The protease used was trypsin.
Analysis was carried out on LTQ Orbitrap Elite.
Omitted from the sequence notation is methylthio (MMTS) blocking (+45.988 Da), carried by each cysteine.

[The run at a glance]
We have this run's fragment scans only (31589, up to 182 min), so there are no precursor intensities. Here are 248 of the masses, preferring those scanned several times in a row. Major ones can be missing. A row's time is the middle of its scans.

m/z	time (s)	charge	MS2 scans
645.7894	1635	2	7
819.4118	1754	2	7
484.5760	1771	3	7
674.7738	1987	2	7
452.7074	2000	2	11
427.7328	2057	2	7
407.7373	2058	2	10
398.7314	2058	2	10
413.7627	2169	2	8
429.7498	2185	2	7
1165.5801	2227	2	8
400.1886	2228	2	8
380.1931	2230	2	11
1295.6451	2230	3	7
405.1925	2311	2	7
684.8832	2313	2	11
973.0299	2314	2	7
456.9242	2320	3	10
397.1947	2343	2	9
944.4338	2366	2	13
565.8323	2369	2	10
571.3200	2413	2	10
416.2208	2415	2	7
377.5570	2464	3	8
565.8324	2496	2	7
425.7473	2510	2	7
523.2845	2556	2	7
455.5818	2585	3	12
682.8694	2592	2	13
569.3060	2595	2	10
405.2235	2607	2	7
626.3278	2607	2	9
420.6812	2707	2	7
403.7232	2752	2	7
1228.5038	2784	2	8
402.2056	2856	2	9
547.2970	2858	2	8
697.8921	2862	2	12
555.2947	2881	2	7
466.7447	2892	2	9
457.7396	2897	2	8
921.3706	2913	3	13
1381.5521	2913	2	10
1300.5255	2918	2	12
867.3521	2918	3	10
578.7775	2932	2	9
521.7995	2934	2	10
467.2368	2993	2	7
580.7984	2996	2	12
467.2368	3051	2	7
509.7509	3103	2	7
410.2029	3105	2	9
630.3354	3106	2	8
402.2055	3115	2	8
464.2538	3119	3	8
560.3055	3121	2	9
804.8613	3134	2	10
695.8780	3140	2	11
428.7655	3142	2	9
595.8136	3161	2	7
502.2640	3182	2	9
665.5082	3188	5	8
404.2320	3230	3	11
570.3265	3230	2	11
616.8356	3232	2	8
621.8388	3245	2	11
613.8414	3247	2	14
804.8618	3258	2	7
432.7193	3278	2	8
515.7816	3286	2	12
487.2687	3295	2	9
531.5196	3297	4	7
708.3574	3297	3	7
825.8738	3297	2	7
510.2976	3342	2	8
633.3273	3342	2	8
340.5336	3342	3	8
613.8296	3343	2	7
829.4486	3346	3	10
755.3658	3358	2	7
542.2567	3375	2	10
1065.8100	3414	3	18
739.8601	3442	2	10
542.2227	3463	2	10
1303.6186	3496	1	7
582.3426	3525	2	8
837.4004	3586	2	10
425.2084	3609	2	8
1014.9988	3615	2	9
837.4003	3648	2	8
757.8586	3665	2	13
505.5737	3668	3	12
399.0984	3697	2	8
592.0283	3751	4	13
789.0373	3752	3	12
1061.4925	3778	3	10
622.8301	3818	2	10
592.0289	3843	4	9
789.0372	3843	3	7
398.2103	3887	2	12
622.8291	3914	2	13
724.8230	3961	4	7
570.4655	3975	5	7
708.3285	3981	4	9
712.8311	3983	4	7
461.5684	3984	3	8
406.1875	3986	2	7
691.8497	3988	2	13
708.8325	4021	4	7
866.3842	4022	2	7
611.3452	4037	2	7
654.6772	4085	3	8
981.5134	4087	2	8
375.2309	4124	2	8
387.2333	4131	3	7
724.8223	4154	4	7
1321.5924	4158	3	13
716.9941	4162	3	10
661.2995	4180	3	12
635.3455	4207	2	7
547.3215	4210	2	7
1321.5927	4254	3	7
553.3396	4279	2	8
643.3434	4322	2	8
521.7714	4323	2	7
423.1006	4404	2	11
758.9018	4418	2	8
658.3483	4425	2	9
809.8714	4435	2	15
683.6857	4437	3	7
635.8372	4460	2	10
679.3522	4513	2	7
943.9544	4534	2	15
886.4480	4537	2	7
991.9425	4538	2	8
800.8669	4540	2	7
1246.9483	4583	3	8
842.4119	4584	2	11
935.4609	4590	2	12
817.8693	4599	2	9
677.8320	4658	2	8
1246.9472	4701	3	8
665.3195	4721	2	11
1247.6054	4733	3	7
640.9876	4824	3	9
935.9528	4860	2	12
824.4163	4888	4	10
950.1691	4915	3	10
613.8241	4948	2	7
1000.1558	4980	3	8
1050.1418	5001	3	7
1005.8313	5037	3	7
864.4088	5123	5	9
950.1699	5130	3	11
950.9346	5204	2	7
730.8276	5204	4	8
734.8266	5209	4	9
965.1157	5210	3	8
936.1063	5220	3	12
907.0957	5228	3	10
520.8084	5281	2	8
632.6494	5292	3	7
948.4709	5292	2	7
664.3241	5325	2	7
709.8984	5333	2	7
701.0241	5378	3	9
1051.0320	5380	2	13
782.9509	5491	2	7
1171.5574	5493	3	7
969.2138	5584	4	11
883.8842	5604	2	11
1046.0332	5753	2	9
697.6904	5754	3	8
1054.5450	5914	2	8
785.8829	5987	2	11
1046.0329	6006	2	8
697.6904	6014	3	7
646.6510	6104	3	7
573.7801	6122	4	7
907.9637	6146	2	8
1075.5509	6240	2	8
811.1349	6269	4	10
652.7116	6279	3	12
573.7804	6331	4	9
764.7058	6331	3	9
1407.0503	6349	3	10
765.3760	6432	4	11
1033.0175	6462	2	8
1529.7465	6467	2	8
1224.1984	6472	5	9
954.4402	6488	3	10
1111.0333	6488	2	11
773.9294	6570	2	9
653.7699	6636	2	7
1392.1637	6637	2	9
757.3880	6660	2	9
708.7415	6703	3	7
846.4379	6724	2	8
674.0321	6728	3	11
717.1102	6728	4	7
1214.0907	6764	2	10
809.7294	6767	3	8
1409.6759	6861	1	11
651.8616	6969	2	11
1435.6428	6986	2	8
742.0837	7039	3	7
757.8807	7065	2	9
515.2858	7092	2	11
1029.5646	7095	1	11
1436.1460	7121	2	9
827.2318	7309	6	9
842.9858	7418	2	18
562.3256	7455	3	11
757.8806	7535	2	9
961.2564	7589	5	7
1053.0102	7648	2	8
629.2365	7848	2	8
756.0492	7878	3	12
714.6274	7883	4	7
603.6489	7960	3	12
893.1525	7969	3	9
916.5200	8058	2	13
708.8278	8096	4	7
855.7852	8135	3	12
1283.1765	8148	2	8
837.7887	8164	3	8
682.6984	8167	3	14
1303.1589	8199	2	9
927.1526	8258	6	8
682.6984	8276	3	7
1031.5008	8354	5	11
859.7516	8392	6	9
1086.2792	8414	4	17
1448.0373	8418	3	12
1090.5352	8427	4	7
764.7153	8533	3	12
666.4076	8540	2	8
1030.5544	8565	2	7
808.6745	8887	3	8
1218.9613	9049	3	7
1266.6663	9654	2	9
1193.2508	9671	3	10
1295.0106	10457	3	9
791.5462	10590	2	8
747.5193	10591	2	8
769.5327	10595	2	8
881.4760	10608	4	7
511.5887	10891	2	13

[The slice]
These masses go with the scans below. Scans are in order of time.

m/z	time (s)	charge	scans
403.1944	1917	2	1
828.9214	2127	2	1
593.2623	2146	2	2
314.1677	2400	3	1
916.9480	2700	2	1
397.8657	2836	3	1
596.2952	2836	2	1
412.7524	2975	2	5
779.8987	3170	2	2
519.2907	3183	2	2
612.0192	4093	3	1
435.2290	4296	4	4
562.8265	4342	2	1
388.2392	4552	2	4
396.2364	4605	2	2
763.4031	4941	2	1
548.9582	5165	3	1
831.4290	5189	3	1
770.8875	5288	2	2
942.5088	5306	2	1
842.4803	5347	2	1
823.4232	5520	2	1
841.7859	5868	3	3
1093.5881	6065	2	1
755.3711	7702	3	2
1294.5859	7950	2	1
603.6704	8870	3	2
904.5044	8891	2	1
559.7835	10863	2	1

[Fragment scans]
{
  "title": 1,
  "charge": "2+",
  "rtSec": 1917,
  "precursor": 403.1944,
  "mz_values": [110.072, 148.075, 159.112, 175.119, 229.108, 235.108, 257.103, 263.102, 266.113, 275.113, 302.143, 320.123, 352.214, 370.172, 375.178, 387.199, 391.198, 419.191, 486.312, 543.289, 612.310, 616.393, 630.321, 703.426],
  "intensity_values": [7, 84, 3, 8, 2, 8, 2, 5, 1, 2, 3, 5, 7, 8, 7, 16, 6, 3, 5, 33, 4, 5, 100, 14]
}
Plausible peptides:
- FSSPDPR - 85%
- something unlisted - 15%
Marked peaks: y1 at 175.119, b2 at 235.108, y3-NH3 at 370.172, y3 at 387.199, a4 at 391.198, b4 at 419.191

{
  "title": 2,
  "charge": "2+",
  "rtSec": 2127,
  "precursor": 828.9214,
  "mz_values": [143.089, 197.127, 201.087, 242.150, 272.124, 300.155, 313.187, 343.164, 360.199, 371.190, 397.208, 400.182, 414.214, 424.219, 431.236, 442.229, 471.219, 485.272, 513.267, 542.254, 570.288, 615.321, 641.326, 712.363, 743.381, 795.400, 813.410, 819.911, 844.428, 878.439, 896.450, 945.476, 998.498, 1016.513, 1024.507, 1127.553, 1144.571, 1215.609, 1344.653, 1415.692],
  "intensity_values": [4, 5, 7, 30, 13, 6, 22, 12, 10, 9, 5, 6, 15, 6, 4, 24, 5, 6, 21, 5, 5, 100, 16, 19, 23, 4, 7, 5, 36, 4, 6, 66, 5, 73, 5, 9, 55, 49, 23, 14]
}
Plausible peptides:
- AAVAEAQATTQPSAGQR - 99%
Marked peaks: internal AE at 201.087, b3 at 242.150, internal AEA at 272.124, internal VAE at 300.155, b4 at 313.187, y3 at 360.199, internal AVAE at 371.190, internal AEAQ at 400.182, y4-NH3 at 414.214, b5-H2O at 424.219, y4 at 431.236, b5 at 442.229, a6 at 485.272, b6 at 513.267, y6 at 615.321, b7 at 641.326, b8 at 712.363, y7 at 743.381, b9-H2O at 795.400, b9 at 813.410, precursor-H2O^2 at 819.911, y8 at 844.428, b10-H2O at 896.450, y9 at 945.476, y10-H2O at 998.498, y10 at 1016.513, b11-H2O at 1024.507, y11-NH3 at 1127.553, y11 at 1144.571, y12 at 1215.609, y13 at 1344.653, y14 at 1415.692

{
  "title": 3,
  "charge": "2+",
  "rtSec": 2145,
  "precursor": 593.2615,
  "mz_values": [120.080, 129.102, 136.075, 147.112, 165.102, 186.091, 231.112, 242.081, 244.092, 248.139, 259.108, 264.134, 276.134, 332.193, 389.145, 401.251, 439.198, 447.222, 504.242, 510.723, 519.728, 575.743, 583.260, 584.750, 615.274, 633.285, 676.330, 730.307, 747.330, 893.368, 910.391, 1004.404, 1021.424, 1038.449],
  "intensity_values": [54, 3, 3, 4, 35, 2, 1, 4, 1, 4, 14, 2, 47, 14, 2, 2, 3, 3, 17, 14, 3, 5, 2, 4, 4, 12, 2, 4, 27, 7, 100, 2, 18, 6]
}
Plausible peptides:
- FQYNEGDGQK - 99%
Marked peaks: imm F at 120.080, y1-H2O at 129.102, imm Y at 136.075, y1 at 147.112, internal NE at 244.092, a2 at 248.139, b2-NH3 at 259.108, b2 at 276.134, y3 at 332.193, b3 at 439.198, y4 at 447.222, y5 at 504.242, y9-H2O^2 at 510.723, y9^2 at 519.728, precursor-NH3^2 at 584.750, y6-H2O at 615.274, y6 at 633.285, y7-NH3 at 730.307, y7 at 747.330, y8-NH3 at 893.368, y8 at 910.391, y9-NH3 at 1021.424, y9 at 1038.449

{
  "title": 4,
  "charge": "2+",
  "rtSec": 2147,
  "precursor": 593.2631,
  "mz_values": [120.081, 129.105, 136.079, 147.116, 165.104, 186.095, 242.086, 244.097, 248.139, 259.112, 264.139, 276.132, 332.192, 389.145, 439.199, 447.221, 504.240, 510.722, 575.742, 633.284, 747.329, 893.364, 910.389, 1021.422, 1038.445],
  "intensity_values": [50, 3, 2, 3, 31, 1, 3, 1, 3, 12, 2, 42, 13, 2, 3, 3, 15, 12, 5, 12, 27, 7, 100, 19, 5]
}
The same precursor as scan 3 and at about the same time. Recurring here: scan 3's b3, y3, y4, y5, y6, y7, y8 and y9.
Plausible peptides:
- FQYNEGDGQK - 99%
Marked peaks: imm F at 120.081, a2 at 248.139, b2-NH3 at 259.112, b2 at 276.132, y3 at 332.192, b3 at 439.199, y4 at 447.221, y5 at 504.240, y9-H2O^2 at 510.722, y6 at 633.284, y7 at 747.329, y8-NH3 at 893.364, y8 at 910.389, y9-NH3 at 1021.422, y9 at 1038.445

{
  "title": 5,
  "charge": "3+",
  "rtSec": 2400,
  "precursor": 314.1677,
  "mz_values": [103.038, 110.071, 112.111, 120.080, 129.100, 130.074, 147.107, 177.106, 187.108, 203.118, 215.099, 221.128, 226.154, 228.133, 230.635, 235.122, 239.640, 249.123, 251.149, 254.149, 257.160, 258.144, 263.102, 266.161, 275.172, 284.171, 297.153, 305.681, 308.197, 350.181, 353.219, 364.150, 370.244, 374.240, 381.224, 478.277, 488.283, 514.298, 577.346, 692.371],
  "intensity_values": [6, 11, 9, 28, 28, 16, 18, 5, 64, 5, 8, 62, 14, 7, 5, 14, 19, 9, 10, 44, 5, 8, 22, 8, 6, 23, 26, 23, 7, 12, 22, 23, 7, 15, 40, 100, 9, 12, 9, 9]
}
Plausible peptides:
- TFDVPPHK - 99%
Marked peaks: imm H at 110.071, imm F at 120.080, y1-H2O at 129.100, a2 at 221.128, y4^2 at 239.640, b2 at 249.123, internal FD at 263.102, y2-H2O at 266.161, y2 at 284.171, b3 at 364.150, y3 at 381.224, y4 at 478.277, y5 at 577.346, y6 at 692.371

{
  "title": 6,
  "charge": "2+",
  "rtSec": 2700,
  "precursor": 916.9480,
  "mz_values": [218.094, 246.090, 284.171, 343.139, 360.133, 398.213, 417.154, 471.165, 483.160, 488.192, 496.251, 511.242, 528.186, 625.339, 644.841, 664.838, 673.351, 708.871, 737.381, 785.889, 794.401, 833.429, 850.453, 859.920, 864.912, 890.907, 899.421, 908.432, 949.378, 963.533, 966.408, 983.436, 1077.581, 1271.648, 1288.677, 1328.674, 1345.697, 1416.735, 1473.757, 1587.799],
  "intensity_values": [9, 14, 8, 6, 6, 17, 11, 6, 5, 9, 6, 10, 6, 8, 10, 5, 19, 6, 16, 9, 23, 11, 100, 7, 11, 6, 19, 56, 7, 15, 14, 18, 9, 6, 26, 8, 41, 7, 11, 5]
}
Plausible peptides:
- NMNGAGPNNLPQNINHK - 99%
Marked peaks: a2 at 218.094, b2 at 246.090, y2 at 284.171, b3 at 360.133, y3 at 398.213, b4 at 417.154, b5-NH3 at 471.165, b5 at 488.192, b6-NH3 at 528.186, y5 at 625.339, y11^2 at 644.841, y12-NH3^2 at 664.838, y12^2 at 673.351, y13^2 at 708.871, y14^2 at 737.381, y15-NH3^2 at 785.889, y15^2 at 794.401, y7-NH3 at 833.429, y7 at 850.453, y16^2 at 859.920, precursor-NH3^2 at 908.432, y8 at 963.533, b10-NH3 at 966.408, b10 at 983.436, y9 at 1077.581, y11-NH3 at 1271.648, y11 at 1288.677, y12-NH3 at 1328.674, y12 at 1345.697, y13 at 1416.735, y14 at 1473.757, y15 at 1587.799

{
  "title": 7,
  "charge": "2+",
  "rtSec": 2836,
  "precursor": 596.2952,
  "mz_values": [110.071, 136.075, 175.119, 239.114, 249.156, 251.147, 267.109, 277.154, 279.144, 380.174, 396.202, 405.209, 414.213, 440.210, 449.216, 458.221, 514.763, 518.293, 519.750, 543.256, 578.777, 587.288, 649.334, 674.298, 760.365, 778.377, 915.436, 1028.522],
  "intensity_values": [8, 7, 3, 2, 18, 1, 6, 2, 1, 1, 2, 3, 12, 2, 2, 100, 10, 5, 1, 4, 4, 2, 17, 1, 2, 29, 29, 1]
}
Plausible peptides:
- YIHEMLTER - 99%
Marked peaks: imm H at 110.071, imm Y at 136.075, y1 at 175.119, internal HE-CO at 239.114, a2 at 249.156, internal HE at 267.109, b2 at 277.154, b3-H2O at 396.202, y3 at 405.209, b3 at 414.213, y7-H2O^2 at 449.216, y7^2 at 458.221, y8^2 at 514.763, y4 at 518.293, b4 at 543.256, precursor-H2O^2 at 587.288, y5 at 649.334, b5 at 674.298, y6-H2O at 760.365, y6 at 778.377, y7 at 915.436, y8 at 1028.522

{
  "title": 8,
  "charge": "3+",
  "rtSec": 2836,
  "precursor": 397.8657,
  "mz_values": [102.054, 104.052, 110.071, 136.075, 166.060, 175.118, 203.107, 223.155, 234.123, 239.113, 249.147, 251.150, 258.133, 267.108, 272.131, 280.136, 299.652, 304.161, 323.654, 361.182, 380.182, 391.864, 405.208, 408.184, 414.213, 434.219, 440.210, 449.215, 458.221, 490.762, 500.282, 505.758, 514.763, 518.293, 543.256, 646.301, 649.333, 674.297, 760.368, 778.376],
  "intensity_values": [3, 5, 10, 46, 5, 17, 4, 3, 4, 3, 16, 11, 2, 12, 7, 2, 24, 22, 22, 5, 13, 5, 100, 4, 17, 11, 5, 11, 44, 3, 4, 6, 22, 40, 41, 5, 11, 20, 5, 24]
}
The same neutral mass as scan 7, at another charge and at about the same time. Shared peaks include scan 7's b5, y1, y3, y4, y5, y6, y7^2 and y8^2.
Plausible peptides:
- YIHEMLTER - 99%
Marked peaks: imm E at 102.054, imm M at 104.052, imm H at 110.071, imm Y at 136.075, y1 at 175.118, y3^2 at 203.107, internal IH-CO at 223.155, internal HE-CO at 239.113, internal IH at 251.150, internal HE at 267.108, b4^2 at 272.131, y2 at 304.161, precursor-H2O^3 at 391.864, y3 at 405.208, b3 at 414.213, y7-H2O^2 at 449.215, y7^2 at 458.221, y4-H2O at 500.282, y8-H2O^2 at 505.758, y8^2 at 514.763, y4 at 518.293, b4 at 543.256, a5 at 646.301, y5 at 649.333, b5 at 674.297, y6-H2O at 760.368, y6 at 778.376

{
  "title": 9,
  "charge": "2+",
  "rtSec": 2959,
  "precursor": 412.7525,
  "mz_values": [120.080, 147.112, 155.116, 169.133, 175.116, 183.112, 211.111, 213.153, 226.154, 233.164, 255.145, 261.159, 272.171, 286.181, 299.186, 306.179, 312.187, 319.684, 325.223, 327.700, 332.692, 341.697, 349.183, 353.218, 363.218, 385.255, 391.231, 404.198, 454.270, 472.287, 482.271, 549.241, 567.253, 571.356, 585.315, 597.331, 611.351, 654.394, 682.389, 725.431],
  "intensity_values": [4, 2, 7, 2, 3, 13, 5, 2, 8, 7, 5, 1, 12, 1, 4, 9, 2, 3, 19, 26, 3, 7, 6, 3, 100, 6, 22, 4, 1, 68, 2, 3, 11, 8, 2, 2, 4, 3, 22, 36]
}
Plausible peptides:
- (-17.03)-QIKSIPR - 50%
- something unlisted - 50%
Marked peaks: y1 at 175.116, y2-NH3 at 255.145, y2 at 272.171, a3 at 325.223, b3 at 353.218, y3 at 385.255, y4 at 472.287

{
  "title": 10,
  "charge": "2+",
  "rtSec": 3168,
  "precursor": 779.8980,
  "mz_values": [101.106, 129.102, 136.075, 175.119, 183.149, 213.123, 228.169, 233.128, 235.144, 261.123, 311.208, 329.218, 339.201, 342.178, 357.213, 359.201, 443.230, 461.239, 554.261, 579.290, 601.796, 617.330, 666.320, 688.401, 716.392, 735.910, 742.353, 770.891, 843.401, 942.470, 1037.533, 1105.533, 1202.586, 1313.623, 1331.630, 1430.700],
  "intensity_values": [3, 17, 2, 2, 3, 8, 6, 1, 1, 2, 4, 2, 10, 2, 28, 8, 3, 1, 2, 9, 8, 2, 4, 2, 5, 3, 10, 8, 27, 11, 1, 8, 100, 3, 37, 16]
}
Plausible peptides:
- KVEPYVTYGYPSR - 99%
Marked peaks: a1 at 101.106, imm Y at 136.075, y1 at 175.119, b2 at 228.169, internal PY-CO at 233.128, internal PY at 261.123, a3 at 329.218, b3-H2O at 339.201, y3-NH3 at 342.178, b3 at 357.213, y3 at 359.201, internal PYVT at 461.239, y5 at 579.290, y10^2 at 601.796, b5 at 617.330, y11^2 at 666.320, a6 at 688.401, b6 at 716.392, y6 at 742.353, precursor-H2O^2 at 770.891, y7 at 843.401, y8 at 942.470, b9 at 1037.533, y9 at 1105.533, y10 at 1202.586, y11-H2O at 1313.623, y11 at 1331.630, y12 at 1430.700

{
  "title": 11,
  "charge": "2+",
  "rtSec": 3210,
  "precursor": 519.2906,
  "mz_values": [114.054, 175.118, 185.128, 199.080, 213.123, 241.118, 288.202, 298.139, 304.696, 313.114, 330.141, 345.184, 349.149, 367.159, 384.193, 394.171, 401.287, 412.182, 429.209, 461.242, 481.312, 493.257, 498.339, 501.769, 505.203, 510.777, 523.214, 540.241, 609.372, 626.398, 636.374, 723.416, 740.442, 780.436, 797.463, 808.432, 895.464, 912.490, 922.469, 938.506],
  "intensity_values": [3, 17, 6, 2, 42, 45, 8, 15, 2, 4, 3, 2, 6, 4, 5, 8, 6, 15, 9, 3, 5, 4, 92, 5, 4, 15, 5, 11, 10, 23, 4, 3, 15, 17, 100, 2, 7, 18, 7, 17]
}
Plausible peptides:
- (+26.02)-VDGNQPLIR - 85%
- something unlisted - 15%
Marked peaks: y1 at 175.118, a2 at 213.123, b2 at 241.118, y2 at 288.202, b3 at 298.139, b4-H2O at 394.171, y3 at 401.287, b4 at 412.182, y4-NH3 at 481.312, y4 at 498.339, precursor-NH3^2 at 510.777, b5-NH3 at 523.214, b5 at 540.241, y5-NH3 at 609.372, y5 at 626.398, y6-NH3 at 723.416, y6 at 740.442, y7-NH3 at 780.436, y7 at 797.463, y8-NH3 at 895.464, y8 at 912.490

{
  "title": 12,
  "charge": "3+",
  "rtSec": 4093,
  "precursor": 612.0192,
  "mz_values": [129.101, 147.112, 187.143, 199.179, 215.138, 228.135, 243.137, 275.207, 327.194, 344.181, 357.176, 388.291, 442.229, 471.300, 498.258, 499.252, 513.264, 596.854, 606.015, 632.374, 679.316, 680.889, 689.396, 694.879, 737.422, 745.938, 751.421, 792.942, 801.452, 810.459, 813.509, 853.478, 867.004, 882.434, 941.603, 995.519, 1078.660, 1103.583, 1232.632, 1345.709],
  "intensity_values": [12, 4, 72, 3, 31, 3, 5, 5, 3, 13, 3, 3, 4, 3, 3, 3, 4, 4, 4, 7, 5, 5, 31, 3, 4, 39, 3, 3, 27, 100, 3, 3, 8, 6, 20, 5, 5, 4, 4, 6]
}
Plausible peptides:
- TLEINANHPILTELKK - 99%
Marked peaks: y1-H2O at 129.101, y1 at 147.112, a2 at 187.143, b2 at 215.138, internal IN at 228.135, y2 at 275.207, b3 at 344.181, internal EIN at 357.176, y3 at 388.291, y8^2 at 471.300, y10^2 at 596.854, precursor-H2O^3 at 606.015, y11^2 at 632.374, y12^2 at 689.396, y13-NH3^2 at 737.422, y13^2 at 745.938, y14-H2O^2 at 801.452, y14^2 at 810.459, y15^2 at 867.004, y8 at 941.603, y9 at 1078.660, b10 at 1103.583

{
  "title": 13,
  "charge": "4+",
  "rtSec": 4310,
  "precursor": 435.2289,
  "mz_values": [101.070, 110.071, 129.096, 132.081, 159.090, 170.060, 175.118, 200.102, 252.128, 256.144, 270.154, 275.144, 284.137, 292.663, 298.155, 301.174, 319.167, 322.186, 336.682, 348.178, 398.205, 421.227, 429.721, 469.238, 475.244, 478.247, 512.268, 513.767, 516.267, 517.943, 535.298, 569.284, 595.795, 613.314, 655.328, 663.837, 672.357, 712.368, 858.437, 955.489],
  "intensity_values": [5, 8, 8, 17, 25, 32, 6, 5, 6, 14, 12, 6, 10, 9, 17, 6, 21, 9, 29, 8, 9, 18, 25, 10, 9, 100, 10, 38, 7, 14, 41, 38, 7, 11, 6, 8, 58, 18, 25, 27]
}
Plausible peptides:
- WKPTAQAPWHNVFR - 99%
Marked peaks: imm Q at 101.070, imm H at 110.071, imm W at 159.090, y1 at 175.118, internal AQ at 200.102, internal PW-CO at 256.144, internal PW at 284.137, b5^2 at 292.663, b2-NH3 at 298.155, y7^3 at 319.167, y2 at 322.186, y5^2 at 336.682, b6-NH3^2 at 348.178, internal PTAQ at 398.205, y6^2 at 429.721, internal PTAQA at 469.238, y12^3 at 475.244, y7^2 at 478.247, y8^2 at 513.767, y13^3 at 517.943, y4 at 535.298, y9-NH3^2 at 569.284, y10^2 at 613.314, y5-NH3 at 655.328, y11^2 at 663.837, y5 at 672.357, y6 at 858.437, y7 at 955.489

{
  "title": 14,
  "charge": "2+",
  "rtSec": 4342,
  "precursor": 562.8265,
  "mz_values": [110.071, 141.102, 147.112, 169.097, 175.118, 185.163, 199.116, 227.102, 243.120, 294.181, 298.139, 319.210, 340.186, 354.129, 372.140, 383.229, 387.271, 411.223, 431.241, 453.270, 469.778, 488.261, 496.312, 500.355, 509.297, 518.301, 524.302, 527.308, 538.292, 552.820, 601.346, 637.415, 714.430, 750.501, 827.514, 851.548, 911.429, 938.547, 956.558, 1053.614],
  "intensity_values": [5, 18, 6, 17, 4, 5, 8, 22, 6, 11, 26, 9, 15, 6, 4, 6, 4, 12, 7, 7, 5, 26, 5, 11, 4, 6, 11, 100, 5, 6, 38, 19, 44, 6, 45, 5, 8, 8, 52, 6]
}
Plausible peptides:
- APELLLGHFK - 99%
Marked peaks: imm H at 110.071, a2 at 141.102, y1 at 147.112, b2 at 169.097, internal PE at 227.102, y2 at 294.181, b3 at 298.139, internal PEL at 340.186, a4 at 383.229, b4 at 411.223, y3 at 431.241, internal PELL at 453.270, y8-H2O^2 at 469.778, y4 at 488.261, a5 at 496.312, y9-H2O^2 at 518.301, b5 at 524.302, y9^2 at 527.308, y5 at 601.346, y6 at 714.430, y7 at 827.514, y8-H2O at 938.547, y8 at 956.558, y9 at 1053.614

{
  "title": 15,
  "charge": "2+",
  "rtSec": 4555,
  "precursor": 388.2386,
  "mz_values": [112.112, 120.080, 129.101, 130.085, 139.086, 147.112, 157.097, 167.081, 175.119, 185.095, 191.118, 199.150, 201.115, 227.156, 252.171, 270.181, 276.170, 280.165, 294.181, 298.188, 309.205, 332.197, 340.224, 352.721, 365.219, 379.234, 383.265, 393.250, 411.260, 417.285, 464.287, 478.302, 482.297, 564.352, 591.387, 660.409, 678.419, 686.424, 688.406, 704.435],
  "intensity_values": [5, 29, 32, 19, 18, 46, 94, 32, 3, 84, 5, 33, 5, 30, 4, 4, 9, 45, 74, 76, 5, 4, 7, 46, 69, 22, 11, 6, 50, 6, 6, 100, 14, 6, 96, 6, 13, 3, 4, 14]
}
Plausible peptides:
- (+26.02)-ASLLAFK - 85%
- something unlisted - 15%
Marked peaks: imm F at 120.080, y1-H2O at 129.101, y1-NH3 at 130.085, y1 at 147.112, a2 at 157.097, b2-H2O at 167.081, a3 at 270.181, y2-H2O at 276.170, b3-H2O at 280.165, y2 at 294.181, internal LAF at 332.197, y3 at 365.219, precursor-H2O^2 at 379.234, a4 at 383.265, b4-H2O at 393.250, b4 at 411.260, b5-H2O at 464.287, y4 at 478.302, b5 at 482.297, y5 at 591.387, y6-H2O at 660.409, y6 at 678.419

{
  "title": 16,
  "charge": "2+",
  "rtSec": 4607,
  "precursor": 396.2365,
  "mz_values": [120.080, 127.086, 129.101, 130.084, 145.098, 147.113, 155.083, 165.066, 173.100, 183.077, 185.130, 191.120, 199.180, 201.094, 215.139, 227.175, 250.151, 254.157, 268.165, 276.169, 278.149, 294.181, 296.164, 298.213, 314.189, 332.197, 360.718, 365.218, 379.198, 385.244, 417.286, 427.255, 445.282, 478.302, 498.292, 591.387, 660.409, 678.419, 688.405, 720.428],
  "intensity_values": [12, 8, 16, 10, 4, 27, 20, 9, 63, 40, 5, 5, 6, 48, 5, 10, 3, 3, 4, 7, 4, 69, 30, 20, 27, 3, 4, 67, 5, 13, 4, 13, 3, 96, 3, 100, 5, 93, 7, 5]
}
Relative to scan 15, the neutral mass is about 16.00 Da heavier. The peaks in common include that scan's y1, y2, y3, y4, y5 and y6. Shifted by that mass: that scan's b4 to 427.255, b5 to 498.292.
Plausible peptides:
- (+42.01)-ASLLAFK - 85%
- something unlisted - 15%
Marked peaks: imm F at 120.080, y1-H2O at 129.101, y1-NH3 at 130.084, y1 at 147.113, b2-H2O at 183.077, internal LA at 185.130, internal LL-CO at 199.180, internal LL at 227.175, y2-H2O at 276.169, y2 at 294.181, b3-H2O at 296.164, internal LLA at 298.213, internal LAF at 332.197, y3 at 365.218, internal SLLA at 385.244, b4 at 427.255, internal LLAF at 445.282, y4 at 478.302, b5 at 498.292, y5 at 591.387, y6-H2O at 660.409, y6 at 678.419

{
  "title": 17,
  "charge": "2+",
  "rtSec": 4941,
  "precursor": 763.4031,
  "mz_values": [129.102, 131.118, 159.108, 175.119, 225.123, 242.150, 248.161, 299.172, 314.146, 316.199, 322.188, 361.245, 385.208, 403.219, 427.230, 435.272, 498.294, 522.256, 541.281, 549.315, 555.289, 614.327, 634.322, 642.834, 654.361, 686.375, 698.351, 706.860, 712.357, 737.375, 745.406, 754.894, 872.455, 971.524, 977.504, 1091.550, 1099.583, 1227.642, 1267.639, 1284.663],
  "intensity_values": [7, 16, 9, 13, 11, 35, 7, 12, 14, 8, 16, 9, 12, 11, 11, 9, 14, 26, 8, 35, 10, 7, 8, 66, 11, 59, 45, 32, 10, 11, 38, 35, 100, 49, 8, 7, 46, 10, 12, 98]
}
Plausible peptides:
- LQGQQVWHNIFR - 99%
Marked peaks: y1 at 175.119, b2-NH3 at 225.123, b2 at 242.150, b3 at 299.172, internal QGQ at 314.146, y2 at 322.188, b4 at 427.230, y3 at 435.272, y4 at 549.315, b5 at 555.289, y9^2 at 614.327, y10-NH3^2 at 634.322, y10^2 at 642.834, b6 at 654.361, y5 at 686.375, y11-NH3^2 at 698.351, y11^2 at 706.860, precursor-NH3^2 at 754.894, y6 at 872.455, y7 at 971.524, b8 at 977.504, b9 at 1091.550, y8 at 1099.583, y9 at 1227.642, y10-NH3 at 1267.639, y10 at 1284.663

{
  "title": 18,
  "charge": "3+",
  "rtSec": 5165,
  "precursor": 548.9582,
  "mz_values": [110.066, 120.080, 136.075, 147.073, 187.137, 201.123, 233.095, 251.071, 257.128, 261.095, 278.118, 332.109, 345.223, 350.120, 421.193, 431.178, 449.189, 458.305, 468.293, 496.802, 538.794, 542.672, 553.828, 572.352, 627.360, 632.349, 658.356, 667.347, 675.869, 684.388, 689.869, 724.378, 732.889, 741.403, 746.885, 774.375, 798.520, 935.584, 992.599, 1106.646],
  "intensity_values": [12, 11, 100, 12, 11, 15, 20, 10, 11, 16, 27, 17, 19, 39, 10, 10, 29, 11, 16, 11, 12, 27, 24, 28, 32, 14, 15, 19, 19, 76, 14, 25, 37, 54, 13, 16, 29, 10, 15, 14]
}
Plausible peptides:
- YNNFNGHLLNIGLR - 99%
Marked peaks: imm F at 120.080, imm Y at 136.075, b2 at 278.118, y3 at 345.223, y4 at 458.305, y8^2 at 468.293, y9^2 at 496.802, y10^2 at 553.828, y5 at 572.352, y11^2 at 627.360, y12-NH3^2 at 675.869, y12^2 at 684.388, y13-NH3^2 at 732.889, y13^2 at 741.403, y7 at 798.520, y8 at 935.584, y9 at 992.599, y10 at 1106.646

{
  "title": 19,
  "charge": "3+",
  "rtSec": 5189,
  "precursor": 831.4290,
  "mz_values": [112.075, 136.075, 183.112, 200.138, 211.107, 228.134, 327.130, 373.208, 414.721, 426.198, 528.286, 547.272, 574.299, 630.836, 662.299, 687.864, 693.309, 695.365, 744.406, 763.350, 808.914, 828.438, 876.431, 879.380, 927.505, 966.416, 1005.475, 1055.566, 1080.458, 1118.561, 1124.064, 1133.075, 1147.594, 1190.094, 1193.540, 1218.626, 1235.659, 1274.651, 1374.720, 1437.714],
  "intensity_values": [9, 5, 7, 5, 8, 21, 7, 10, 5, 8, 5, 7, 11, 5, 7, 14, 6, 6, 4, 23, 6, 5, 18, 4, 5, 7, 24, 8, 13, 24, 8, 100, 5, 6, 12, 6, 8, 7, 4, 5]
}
Plausible peptides:
- LNPSRPVYQYK(+27.99)LEITDSSPEK - 85%
- something unlisted - 15%
Marked peaks: imm Y at 136.075, a2 at 200.138, b2-NH3 at 211.107, b2 at 228.134, y3 at 373.208, b9^2 at 528.286, y5 at 547.272, y6 at 662.299, b11^2 at 687.864, b12^2 at 744.406, y7 at 763.350, y8 at 876.431, b8 at 927.505, y9 at 1005.475, b9 at 1055.566, y10 at 1118.561, y19-H2O^2 at 1124.064, y19^2 at 1133.075, y20^2 at 1190.094, b10 at 1218.626, y11 at 1274.651, b11 at 1374.720, y12 at 1437.714

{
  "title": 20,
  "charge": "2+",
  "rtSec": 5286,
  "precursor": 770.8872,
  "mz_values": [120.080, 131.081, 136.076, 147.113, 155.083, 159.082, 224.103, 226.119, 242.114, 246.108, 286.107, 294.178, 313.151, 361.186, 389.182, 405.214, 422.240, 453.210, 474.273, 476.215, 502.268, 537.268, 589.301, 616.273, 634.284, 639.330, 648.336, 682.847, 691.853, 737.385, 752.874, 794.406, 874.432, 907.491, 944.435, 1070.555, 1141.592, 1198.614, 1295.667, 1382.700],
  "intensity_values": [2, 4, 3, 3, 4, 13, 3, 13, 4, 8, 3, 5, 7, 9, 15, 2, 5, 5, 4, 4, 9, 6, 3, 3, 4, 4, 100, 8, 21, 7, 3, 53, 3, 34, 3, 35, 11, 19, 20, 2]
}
Plausible peptides:
- SASPGAYIGSIDQFK - 99%
Marked peaks: imm F at 120.080, a2 at 131.081, imm Y at 136.076, y1 at 147.113, internal PG at 155.083, internal SPG-H2O at 224.103, internal PGA at 226.119, internal SPG at 242.114, b3 at 246.108, y2 at 294.178, internal ASPG at 313.151, internal PGAY at 389.182, y3-NH3 at 405.214, y3 at 422.240, b6-H2O at 453.210, internal PGAYI at 502.268, y4 at 537.268, b7-H2O at 616.273, b7 at 634.284, y12-H2O^2 at 639.330, y12^2 at 648.336, y13-H2O^2 at 682.847, y13^2 at 691.853, y6 at 737.385, y7 at 794.406, y8 at 907.491, y9 at 1070.555, y10 at 1141.592, y11 at 1198.614, y12 at 1295.667, y13 at 1382.700

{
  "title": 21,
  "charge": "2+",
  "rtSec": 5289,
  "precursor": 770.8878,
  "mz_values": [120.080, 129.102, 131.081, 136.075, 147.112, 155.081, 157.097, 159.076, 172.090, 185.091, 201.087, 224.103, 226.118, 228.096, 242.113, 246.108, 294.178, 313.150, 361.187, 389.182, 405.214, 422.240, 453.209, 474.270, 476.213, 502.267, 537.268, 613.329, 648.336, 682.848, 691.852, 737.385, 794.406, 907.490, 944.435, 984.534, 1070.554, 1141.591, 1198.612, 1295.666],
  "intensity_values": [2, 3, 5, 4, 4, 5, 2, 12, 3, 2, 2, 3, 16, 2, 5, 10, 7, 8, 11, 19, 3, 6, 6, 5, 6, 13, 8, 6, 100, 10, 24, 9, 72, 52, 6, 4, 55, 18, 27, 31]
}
Same precursor as scan 20 and at about the same time. The peaks in common include scan 20's y7, y8, y9, y10, y11, y12, y12^2 and y13^2.
Plausible peptides:
- SASPGAYIGSIDQFK - 99%
Marked peaks: imm F at 120.080, y1-H2O at 129.102, a2 at 131.081, imm Y at 136.075, y1 at 147.112, internal PG at 155.081, internal SP-CO at 157.097, b2 at 159.076, internal SP at 185.091, internal SPG-H2O at 224.103, internal PGA at 226.118, b3-H2O at 228.096, internal SPG at 242.113, b3 at 246.108, internal ASPG at 313.150, internal PGAY at 389.182, y3-NH3 at 405.214, y3 at 422.240, b6-H2O at 453.209, internal PGAYI at 502.267, y4 at 537.268, y12^2 at 648.336, y13-H2O^2 at 682.848, y13^2 at 691.852, y6 at 737.385, y7 at 794.406, y8 at 907.490, y9 at 1070.554, y10 at 1141.591, y11 at 1198.612, y12 at 1295.666

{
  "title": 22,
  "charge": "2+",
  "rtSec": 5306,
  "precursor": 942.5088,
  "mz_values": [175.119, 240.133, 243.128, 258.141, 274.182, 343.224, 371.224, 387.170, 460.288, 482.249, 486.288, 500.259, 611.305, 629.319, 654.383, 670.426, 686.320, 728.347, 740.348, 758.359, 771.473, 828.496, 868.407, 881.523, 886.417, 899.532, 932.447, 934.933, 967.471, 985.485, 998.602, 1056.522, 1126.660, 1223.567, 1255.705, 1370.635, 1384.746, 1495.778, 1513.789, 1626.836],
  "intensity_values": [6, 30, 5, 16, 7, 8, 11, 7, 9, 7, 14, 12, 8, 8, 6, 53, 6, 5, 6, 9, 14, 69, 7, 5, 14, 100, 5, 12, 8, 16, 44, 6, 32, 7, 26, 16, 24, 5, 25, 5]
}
Plausible peptides:
- GTVIEEEQVAGTPLSVVR - 99%
Marked peaks: y1 at 175.119, b3-H2O at 240.133, y4 at 460.288, b6-H2O at 611.305, b6 at 629.319, y6 at 670.426, b7-H2O at 740.348, b7 at 758.359, y7 at 771.473, y8 at 828.496, b8-H2O at 868.407, y9-H2O at 881.523, b8 at 886.417, y9 at 899.532, b9-H2O at 967.471, b9 at 985.485, y10 at 998.602, b10 at 1056.522, y11 at 1126.660, y12 at 1255.705, y13 at 1384.746, y14-H2O at 1495.778, y14 at 1513.789

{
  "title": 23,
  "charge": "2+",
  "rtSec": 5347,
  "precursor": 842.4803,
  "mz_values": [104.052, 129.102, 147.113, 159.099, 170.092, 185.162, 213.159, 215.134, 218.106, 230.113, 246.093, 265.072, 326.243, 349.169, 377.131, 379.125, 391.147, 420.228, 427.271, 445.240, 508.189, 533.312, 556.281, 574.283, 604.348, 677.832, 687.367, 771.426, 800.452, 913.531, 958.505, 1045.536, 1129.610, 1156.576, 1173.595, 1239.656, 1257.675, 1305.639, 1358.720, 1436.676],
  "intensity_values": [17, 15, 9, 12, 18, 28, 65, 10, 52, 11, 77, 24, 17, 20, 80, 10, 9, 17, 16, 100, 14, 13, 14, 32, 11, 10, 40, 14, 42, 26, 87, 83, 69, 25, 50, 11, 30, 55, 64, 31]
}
Plausible peptides:
- VLITQSEIILEPNSK - 99%
Marked peaks: y1-H2O at 129.102, y1 at 147.113, a2 at 185.162, b2 at 213.159, internal TQ at 230.113, b3 at 326.243, y4 at 445.240, y5 at 574.283, y6 at 687.367, b7 at 771.426, y7 at 800.452, y8 at 913.531, y10 at 1129.610, y11-H2O at 1239.656, y11 at 1257.675, y12 at 1358.720

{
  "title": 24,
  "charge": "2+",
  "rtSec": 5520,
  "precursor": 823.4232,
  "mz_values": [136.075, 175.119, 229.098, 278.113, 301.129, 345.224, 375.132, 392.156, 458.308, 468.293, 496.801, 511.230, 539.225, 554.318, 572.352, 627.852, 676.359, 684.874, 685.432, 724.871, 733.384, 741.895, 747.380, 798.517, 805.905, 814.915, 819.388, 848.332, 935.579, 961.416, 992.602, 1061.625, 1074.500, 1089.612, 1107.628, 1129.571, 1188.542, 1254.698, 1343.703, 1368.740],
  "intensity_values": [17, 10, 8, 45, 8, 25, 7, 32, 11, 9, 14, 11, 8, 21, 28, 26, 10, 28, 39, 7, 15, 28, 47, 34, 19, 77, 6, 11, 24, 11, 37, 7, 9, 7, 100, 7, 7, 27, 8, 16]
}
Relative to scan 18, this peptide measures about 0.98 Da heavier. Recurring here: scan 18's y3, y4, y5, y7, y8, y8^2, y9 and y9^2. Moved by the same mass, divided by the ion's charge: scan 18's y10 to 1107.628, y10^2 to 554.318, y11^2 to 627.852, y12^2 to 684.874, y13^2 to 741.895.
Plausible peptides:
- YNNFN(+0.98)GHLLNIGLR - 99%
Marked peaks: imm Y at 136.075, y1 at 175.119, b2 at 278.113, y3 at 345.224, b3-NH3 at 375.132, b3 at 392.156, y4 at 458.308, y8^2 at 468.293, y9^2 at 496.801, a4 at 511.230, b4 at 539.225, y10^2 at 554.318, y5 at 572.352, y11^2 at 627.852, y12-NH3^2 at 676.359, y12^2 at 684.874, y6 at 685.432, y13-NH3^2 at 733.384, y13^2 at 741.895, y7 at 798.517, precursor-NH3^2 at 814.915, b7 at 848.332, y8 at 935.579, b8 at 961.416, y9 at 992.602, b9 at 1074.500, y10 at 1107.628, b10 at 1188.542, y11 at 1254.698, y12 at 1368.740

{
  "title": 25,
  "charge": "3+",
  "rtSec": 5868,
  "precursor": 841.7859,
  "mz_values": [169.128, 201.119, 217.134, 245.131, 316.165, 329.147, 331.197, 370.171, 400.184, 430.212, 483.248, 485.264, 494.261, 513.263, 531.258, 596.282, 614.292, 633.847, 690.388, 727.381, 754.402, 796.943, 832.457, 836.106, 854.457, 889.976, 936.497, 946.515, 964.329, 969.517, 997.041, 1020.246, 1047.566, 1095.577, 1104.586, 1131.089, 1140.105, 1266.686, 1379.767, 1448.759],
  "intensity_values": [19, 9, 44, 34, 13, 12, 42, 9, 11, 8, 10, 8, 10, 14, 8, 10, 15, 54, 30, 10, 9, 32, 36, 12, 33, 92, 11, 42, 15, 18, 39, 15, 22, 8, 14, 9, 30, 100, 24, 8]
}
Plausible peptides:
- LMANTTIADGGVLPSIHPQLYPSK - 90%
Marked peaks: a2 at 217.134, b2 at 245.131, internal DGGV at 329.147, y3 at 331.197, b4 at 430.212, y8^2 at 485.264, y4 at 494.261, b5 at 531.258, b6-H2O at 614.292, y11^2 at 633.847, y12^2 at 690.388, b7-H2O at 727.381, y15^2 at 796.943, y7 at 832.457, precursor-NH3^3 at 836.106, y16^2 at 854.457, y17^2 at 889.976, y18^2 at 946.515, y8 at 969.517, y19^2 at 997.041, y20^2 at 1047.566, y21-H2O^2 at 1095.577, y21^2 at 1104.586, y22^2 at 1140.105, y11 at 1266.686, y12 at 1379.767

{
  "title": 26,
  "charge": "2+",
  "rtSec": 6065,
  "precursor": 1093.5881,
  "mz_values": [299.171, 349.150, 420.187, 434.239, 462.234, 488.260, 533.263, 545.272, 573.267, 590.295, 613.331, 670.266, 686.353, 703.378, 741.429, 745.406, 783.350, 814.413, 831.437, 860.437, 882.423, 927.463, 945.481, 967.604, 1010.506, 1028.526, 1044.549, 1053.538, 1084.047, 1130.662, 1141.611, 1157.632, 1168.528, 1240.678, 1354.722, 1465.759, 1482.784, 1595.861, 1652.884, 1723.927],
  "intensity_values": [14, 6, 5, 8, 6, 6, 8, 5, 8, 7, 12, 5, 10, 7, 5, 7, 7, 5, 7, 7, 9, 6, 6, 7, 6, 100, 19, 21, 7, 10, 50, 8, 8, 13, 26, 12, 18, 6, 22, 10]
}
Plausible peptides:
- LANYAGLQNVLPADEQELVK picked at isotope +1 - 90%
Marked peaks: b3 at 299.171, internal ANY at 349.150, internal ANYA at 420.187, a4 at 434.239, b4 at 462.234, b6-NH3 at 573.267, b6 at 590.295, internal PADEQE at 670.266, b7-NH3 at 686.353, b7 at 703.378, y6 at 745.406, b8-NH3 at 814.413, b8 at 831.437, y7 at 860.437, b9-H2O at 927.463, b9 at 945.481, y9 at 1028.526, b10 at 1044.549, y10 at 1141.611, b11 at 1157.632, y11 at 1240.678, y12 at 1354.722, y13-NH3 at 1465.759, y13 at 1482.784, y14 at 1595.861, y15 at 1652.884, y16 at 1723.927

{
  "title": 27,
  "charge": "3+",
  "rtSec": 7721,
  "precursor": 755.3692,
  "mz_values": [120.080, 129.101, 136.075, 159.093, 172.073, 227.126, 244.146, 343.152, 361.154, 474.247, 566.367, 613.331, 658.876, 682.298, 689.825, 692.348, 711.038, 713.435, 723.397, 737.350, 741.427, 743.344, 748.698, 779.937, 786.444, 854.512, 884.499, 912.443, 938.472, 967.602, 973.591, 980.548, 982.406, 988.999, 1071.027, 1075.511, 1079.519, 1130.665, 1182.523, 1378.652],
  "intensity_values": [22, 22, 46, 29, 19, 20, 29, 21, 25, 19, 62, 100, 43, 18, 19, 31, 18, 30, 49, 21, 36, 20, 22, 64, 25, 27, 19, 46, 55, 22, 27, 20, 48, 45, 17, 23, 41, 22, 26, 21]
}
Plausible peptides:
- MGQVVEADNLGDEYKGYVFK picked at isotope +2 - 60%
- something unlisted - 40%
Marked peaks: imm F at 120.080, y1-H2O at 129.101, imm Y at 136.075, y5 at 613.331, y6 at 741.427, precursor-H2O^3 at 748.698

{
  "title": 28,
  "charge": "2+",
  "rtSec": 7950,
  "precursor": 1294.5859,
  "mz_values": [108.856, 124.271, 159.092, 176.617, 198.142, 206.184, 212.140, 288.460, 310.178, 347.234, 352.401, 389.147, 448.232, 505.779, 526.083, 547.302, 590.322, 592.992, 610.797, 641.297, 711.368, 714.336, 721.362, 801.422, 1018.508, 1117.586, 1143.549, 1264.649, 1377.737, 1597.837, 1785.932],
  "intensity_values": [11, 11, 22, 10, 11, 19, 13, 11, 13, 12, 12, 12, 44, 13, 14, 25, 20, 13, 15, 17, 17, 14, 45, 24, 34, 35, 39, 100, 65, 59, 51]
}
Plausible peptides:
- IDSWDN(+0.98)EEGYIFVDDQLVWSR picked at isotope +1 - 85%
- something unlisted - 15%
Marked peaks: imm W at 159.092, y3 at 448.232, y4 at 547.302, y8 at 1018.508, y9 at 1117.586, y10 at 1264.649, y11 at 1377.737, y13 at 1597.837

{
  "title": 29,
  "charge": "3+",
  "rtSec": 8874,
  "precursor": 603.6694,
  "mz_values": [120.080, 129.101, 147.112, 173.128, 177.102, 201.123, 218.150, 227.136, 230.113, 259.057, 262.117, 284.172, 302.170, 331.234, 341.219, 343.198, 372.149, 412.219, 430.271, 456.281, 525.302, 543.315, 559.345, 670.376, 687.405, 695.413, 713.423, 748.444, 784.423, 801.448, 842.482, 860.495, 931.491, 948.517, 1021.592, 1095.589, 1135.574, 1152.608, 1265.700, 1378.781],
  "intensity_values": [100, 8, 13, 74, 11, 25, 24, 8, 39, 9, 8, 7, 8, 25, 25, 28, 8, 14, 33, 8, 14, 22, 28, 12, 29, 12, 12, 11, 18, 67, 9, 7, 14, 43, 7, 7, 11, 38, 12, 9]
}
Plausible peptides:
- SITQLLGFFNQEVLAK picked at isotope +1 - 99%
Marked peaks: imm F at 120.080, y1-H2O at 129.101, y1 at 147.112, a2 at 173.128, b2 at 201.123, y2 at 218.150, internal TQ at 230.113, internal FN at 262.117, b3 at 302.170, y3 at 331.234, internal ITQ at 343.198, internal NQE at 372.149, b4-H2O at 412.219, internal ITQL at 456.281, b5-H2O at 525.302, b5 at 543.315, y5 at 559.345, y6-NH3 at 670.376, y6 at 687.405, b7-H2O at 695.413, b7 at 713.423, y7-NH3 at 784.423, y7 at 801.448, b8-H2O at 842.482, b8 at 860.495, y8-NH3 at 931.491, y8 at 948.517, y9 at 1095.589, y10-NH3 at 1135.574, y10 at 1152.608, y11 at 1265.700, y12 at 1378.781

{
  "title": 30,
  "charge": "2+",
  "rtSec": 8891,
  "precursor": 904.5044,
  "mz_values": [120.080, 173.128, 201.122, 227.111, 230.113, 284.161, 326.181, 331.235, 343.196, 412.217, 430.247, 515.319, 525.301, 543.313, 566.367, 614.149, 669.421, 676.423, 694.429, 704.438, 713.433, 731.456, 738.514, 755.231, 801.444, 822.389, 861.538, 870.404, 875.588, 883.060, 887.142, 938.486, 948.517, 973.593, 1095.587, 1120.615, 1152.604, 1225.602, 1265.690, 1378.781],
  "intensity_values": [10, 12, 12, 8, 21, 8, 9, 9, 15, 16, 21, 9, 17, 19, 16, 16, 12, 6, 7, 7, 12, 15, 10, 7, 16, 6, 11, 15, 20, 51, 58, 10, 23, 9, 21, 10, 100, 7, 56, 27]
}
Plausible peptides:
- SITQLLGFFNQEVLAK - 99%
Marked peaks: imm F at 120.080, a2 at 173.128, b2 at 201.122, internal TQ at 230.113, b3-H2O at 284.161, y3 at 331.235, internal ITQ at 343.196, b4-H2O at 412.217, a5 at 515.319, b5-H2O at 525.301, b5 at 543.313, y7 at 801.444, y8 at 948.517, y9 at 1095.587, y10 at 1152.604, y11 at 1265.690, y12 at 1378.781

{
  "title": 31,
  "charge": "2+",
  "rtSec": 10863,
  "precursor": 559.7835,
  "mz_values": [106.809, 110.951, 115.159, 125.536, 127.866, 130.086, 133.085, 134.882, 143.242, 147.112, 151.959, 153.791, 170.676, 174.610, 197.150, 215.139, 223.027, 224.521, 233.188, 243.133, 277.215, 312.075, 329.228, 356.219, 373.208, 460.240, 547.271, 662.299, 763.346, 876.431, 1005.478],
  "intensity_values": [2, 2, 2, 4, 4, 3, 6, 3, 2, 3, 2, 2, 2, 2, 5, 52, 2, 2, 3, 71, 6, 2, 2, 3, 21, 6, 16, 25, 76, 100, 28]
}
Against scan 19, the neutral mass is about 1373.71 Da lighter. Shared peaks include scan 19's y3, y5, y6, y7, y8 and y9.
Plausible peptides:
- LEITDSSPEK - 99%
Marked peaks: y1-NH3 at 130.086, y1 at 147.112, a2 at 215.139, b2 at 243.133, b3 at 356.219, y3 at 373.208, y4 at 460.240, y5 at 547.271, y6 at 662.299, y7 at 763.346, y8 at 876.431, y9 at 1005.478

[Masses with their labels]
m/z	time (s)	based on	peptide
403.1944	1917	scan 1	FSSPDPR
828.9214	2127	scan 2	AAVAEAQATTQPSAGQR
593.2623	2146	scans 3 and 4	FQYNEGDGQK
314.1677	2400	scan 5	TFDVPPHK
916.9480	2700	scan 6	NMNGAGPNNLPQNINHK
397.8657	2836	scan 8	YIHEMLTER
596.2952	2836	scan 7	YIHEMLTER
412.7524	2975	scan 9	(-17.03)-QIKSIPR (uncertain)
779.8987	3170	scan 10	KVEPYVTYGYPSR
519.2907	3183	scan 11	(+26.02)-VDGNQPLIR
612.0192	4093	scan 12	TLEINANHPILTELKK
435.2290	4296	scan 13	WKPTAQAPWHNVFR
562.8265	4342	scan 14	APELLLGHFK
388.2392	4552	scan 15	(+26.02)-ASLLAFK
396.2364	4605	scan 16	(+42.01)-ASLLAFK
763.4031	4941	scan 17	LQGQQVWHNIFR
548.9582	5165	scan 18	YNNFNGHLLNIGLR
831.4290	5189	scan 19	LNPSRPVYQYK(+27.99)LEITDSSPEK
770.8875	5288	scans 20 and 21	SASPGAYIGSIDQFK
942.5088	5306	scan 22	GTVIEEEQVAGTPLSVVR
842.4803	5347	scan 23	VLITQSEIILEPNSK
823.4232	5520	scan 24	YNNFN(+0.98)GHLLNIGLR
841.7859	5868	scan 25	LMANTTIADGGVLPSIHPQLYPSK
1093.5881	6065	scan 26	LANYAGLQNVLPADEQELVK picked at isotope +1
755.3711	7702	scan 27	MGQVVEADNLGDEYKGYVFK picked at isotope +2 (uncertain)
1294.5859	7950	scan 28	IDSWDN(+0.98)EEGYIFVDDQLVWSR picked at isotope +1
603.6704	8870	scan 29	SITQLLGFFNQEVLAK picked at isotope +1
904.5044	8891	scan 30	SITQLLGFFNQEVLAK
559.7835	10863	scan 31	LEITDSSPEK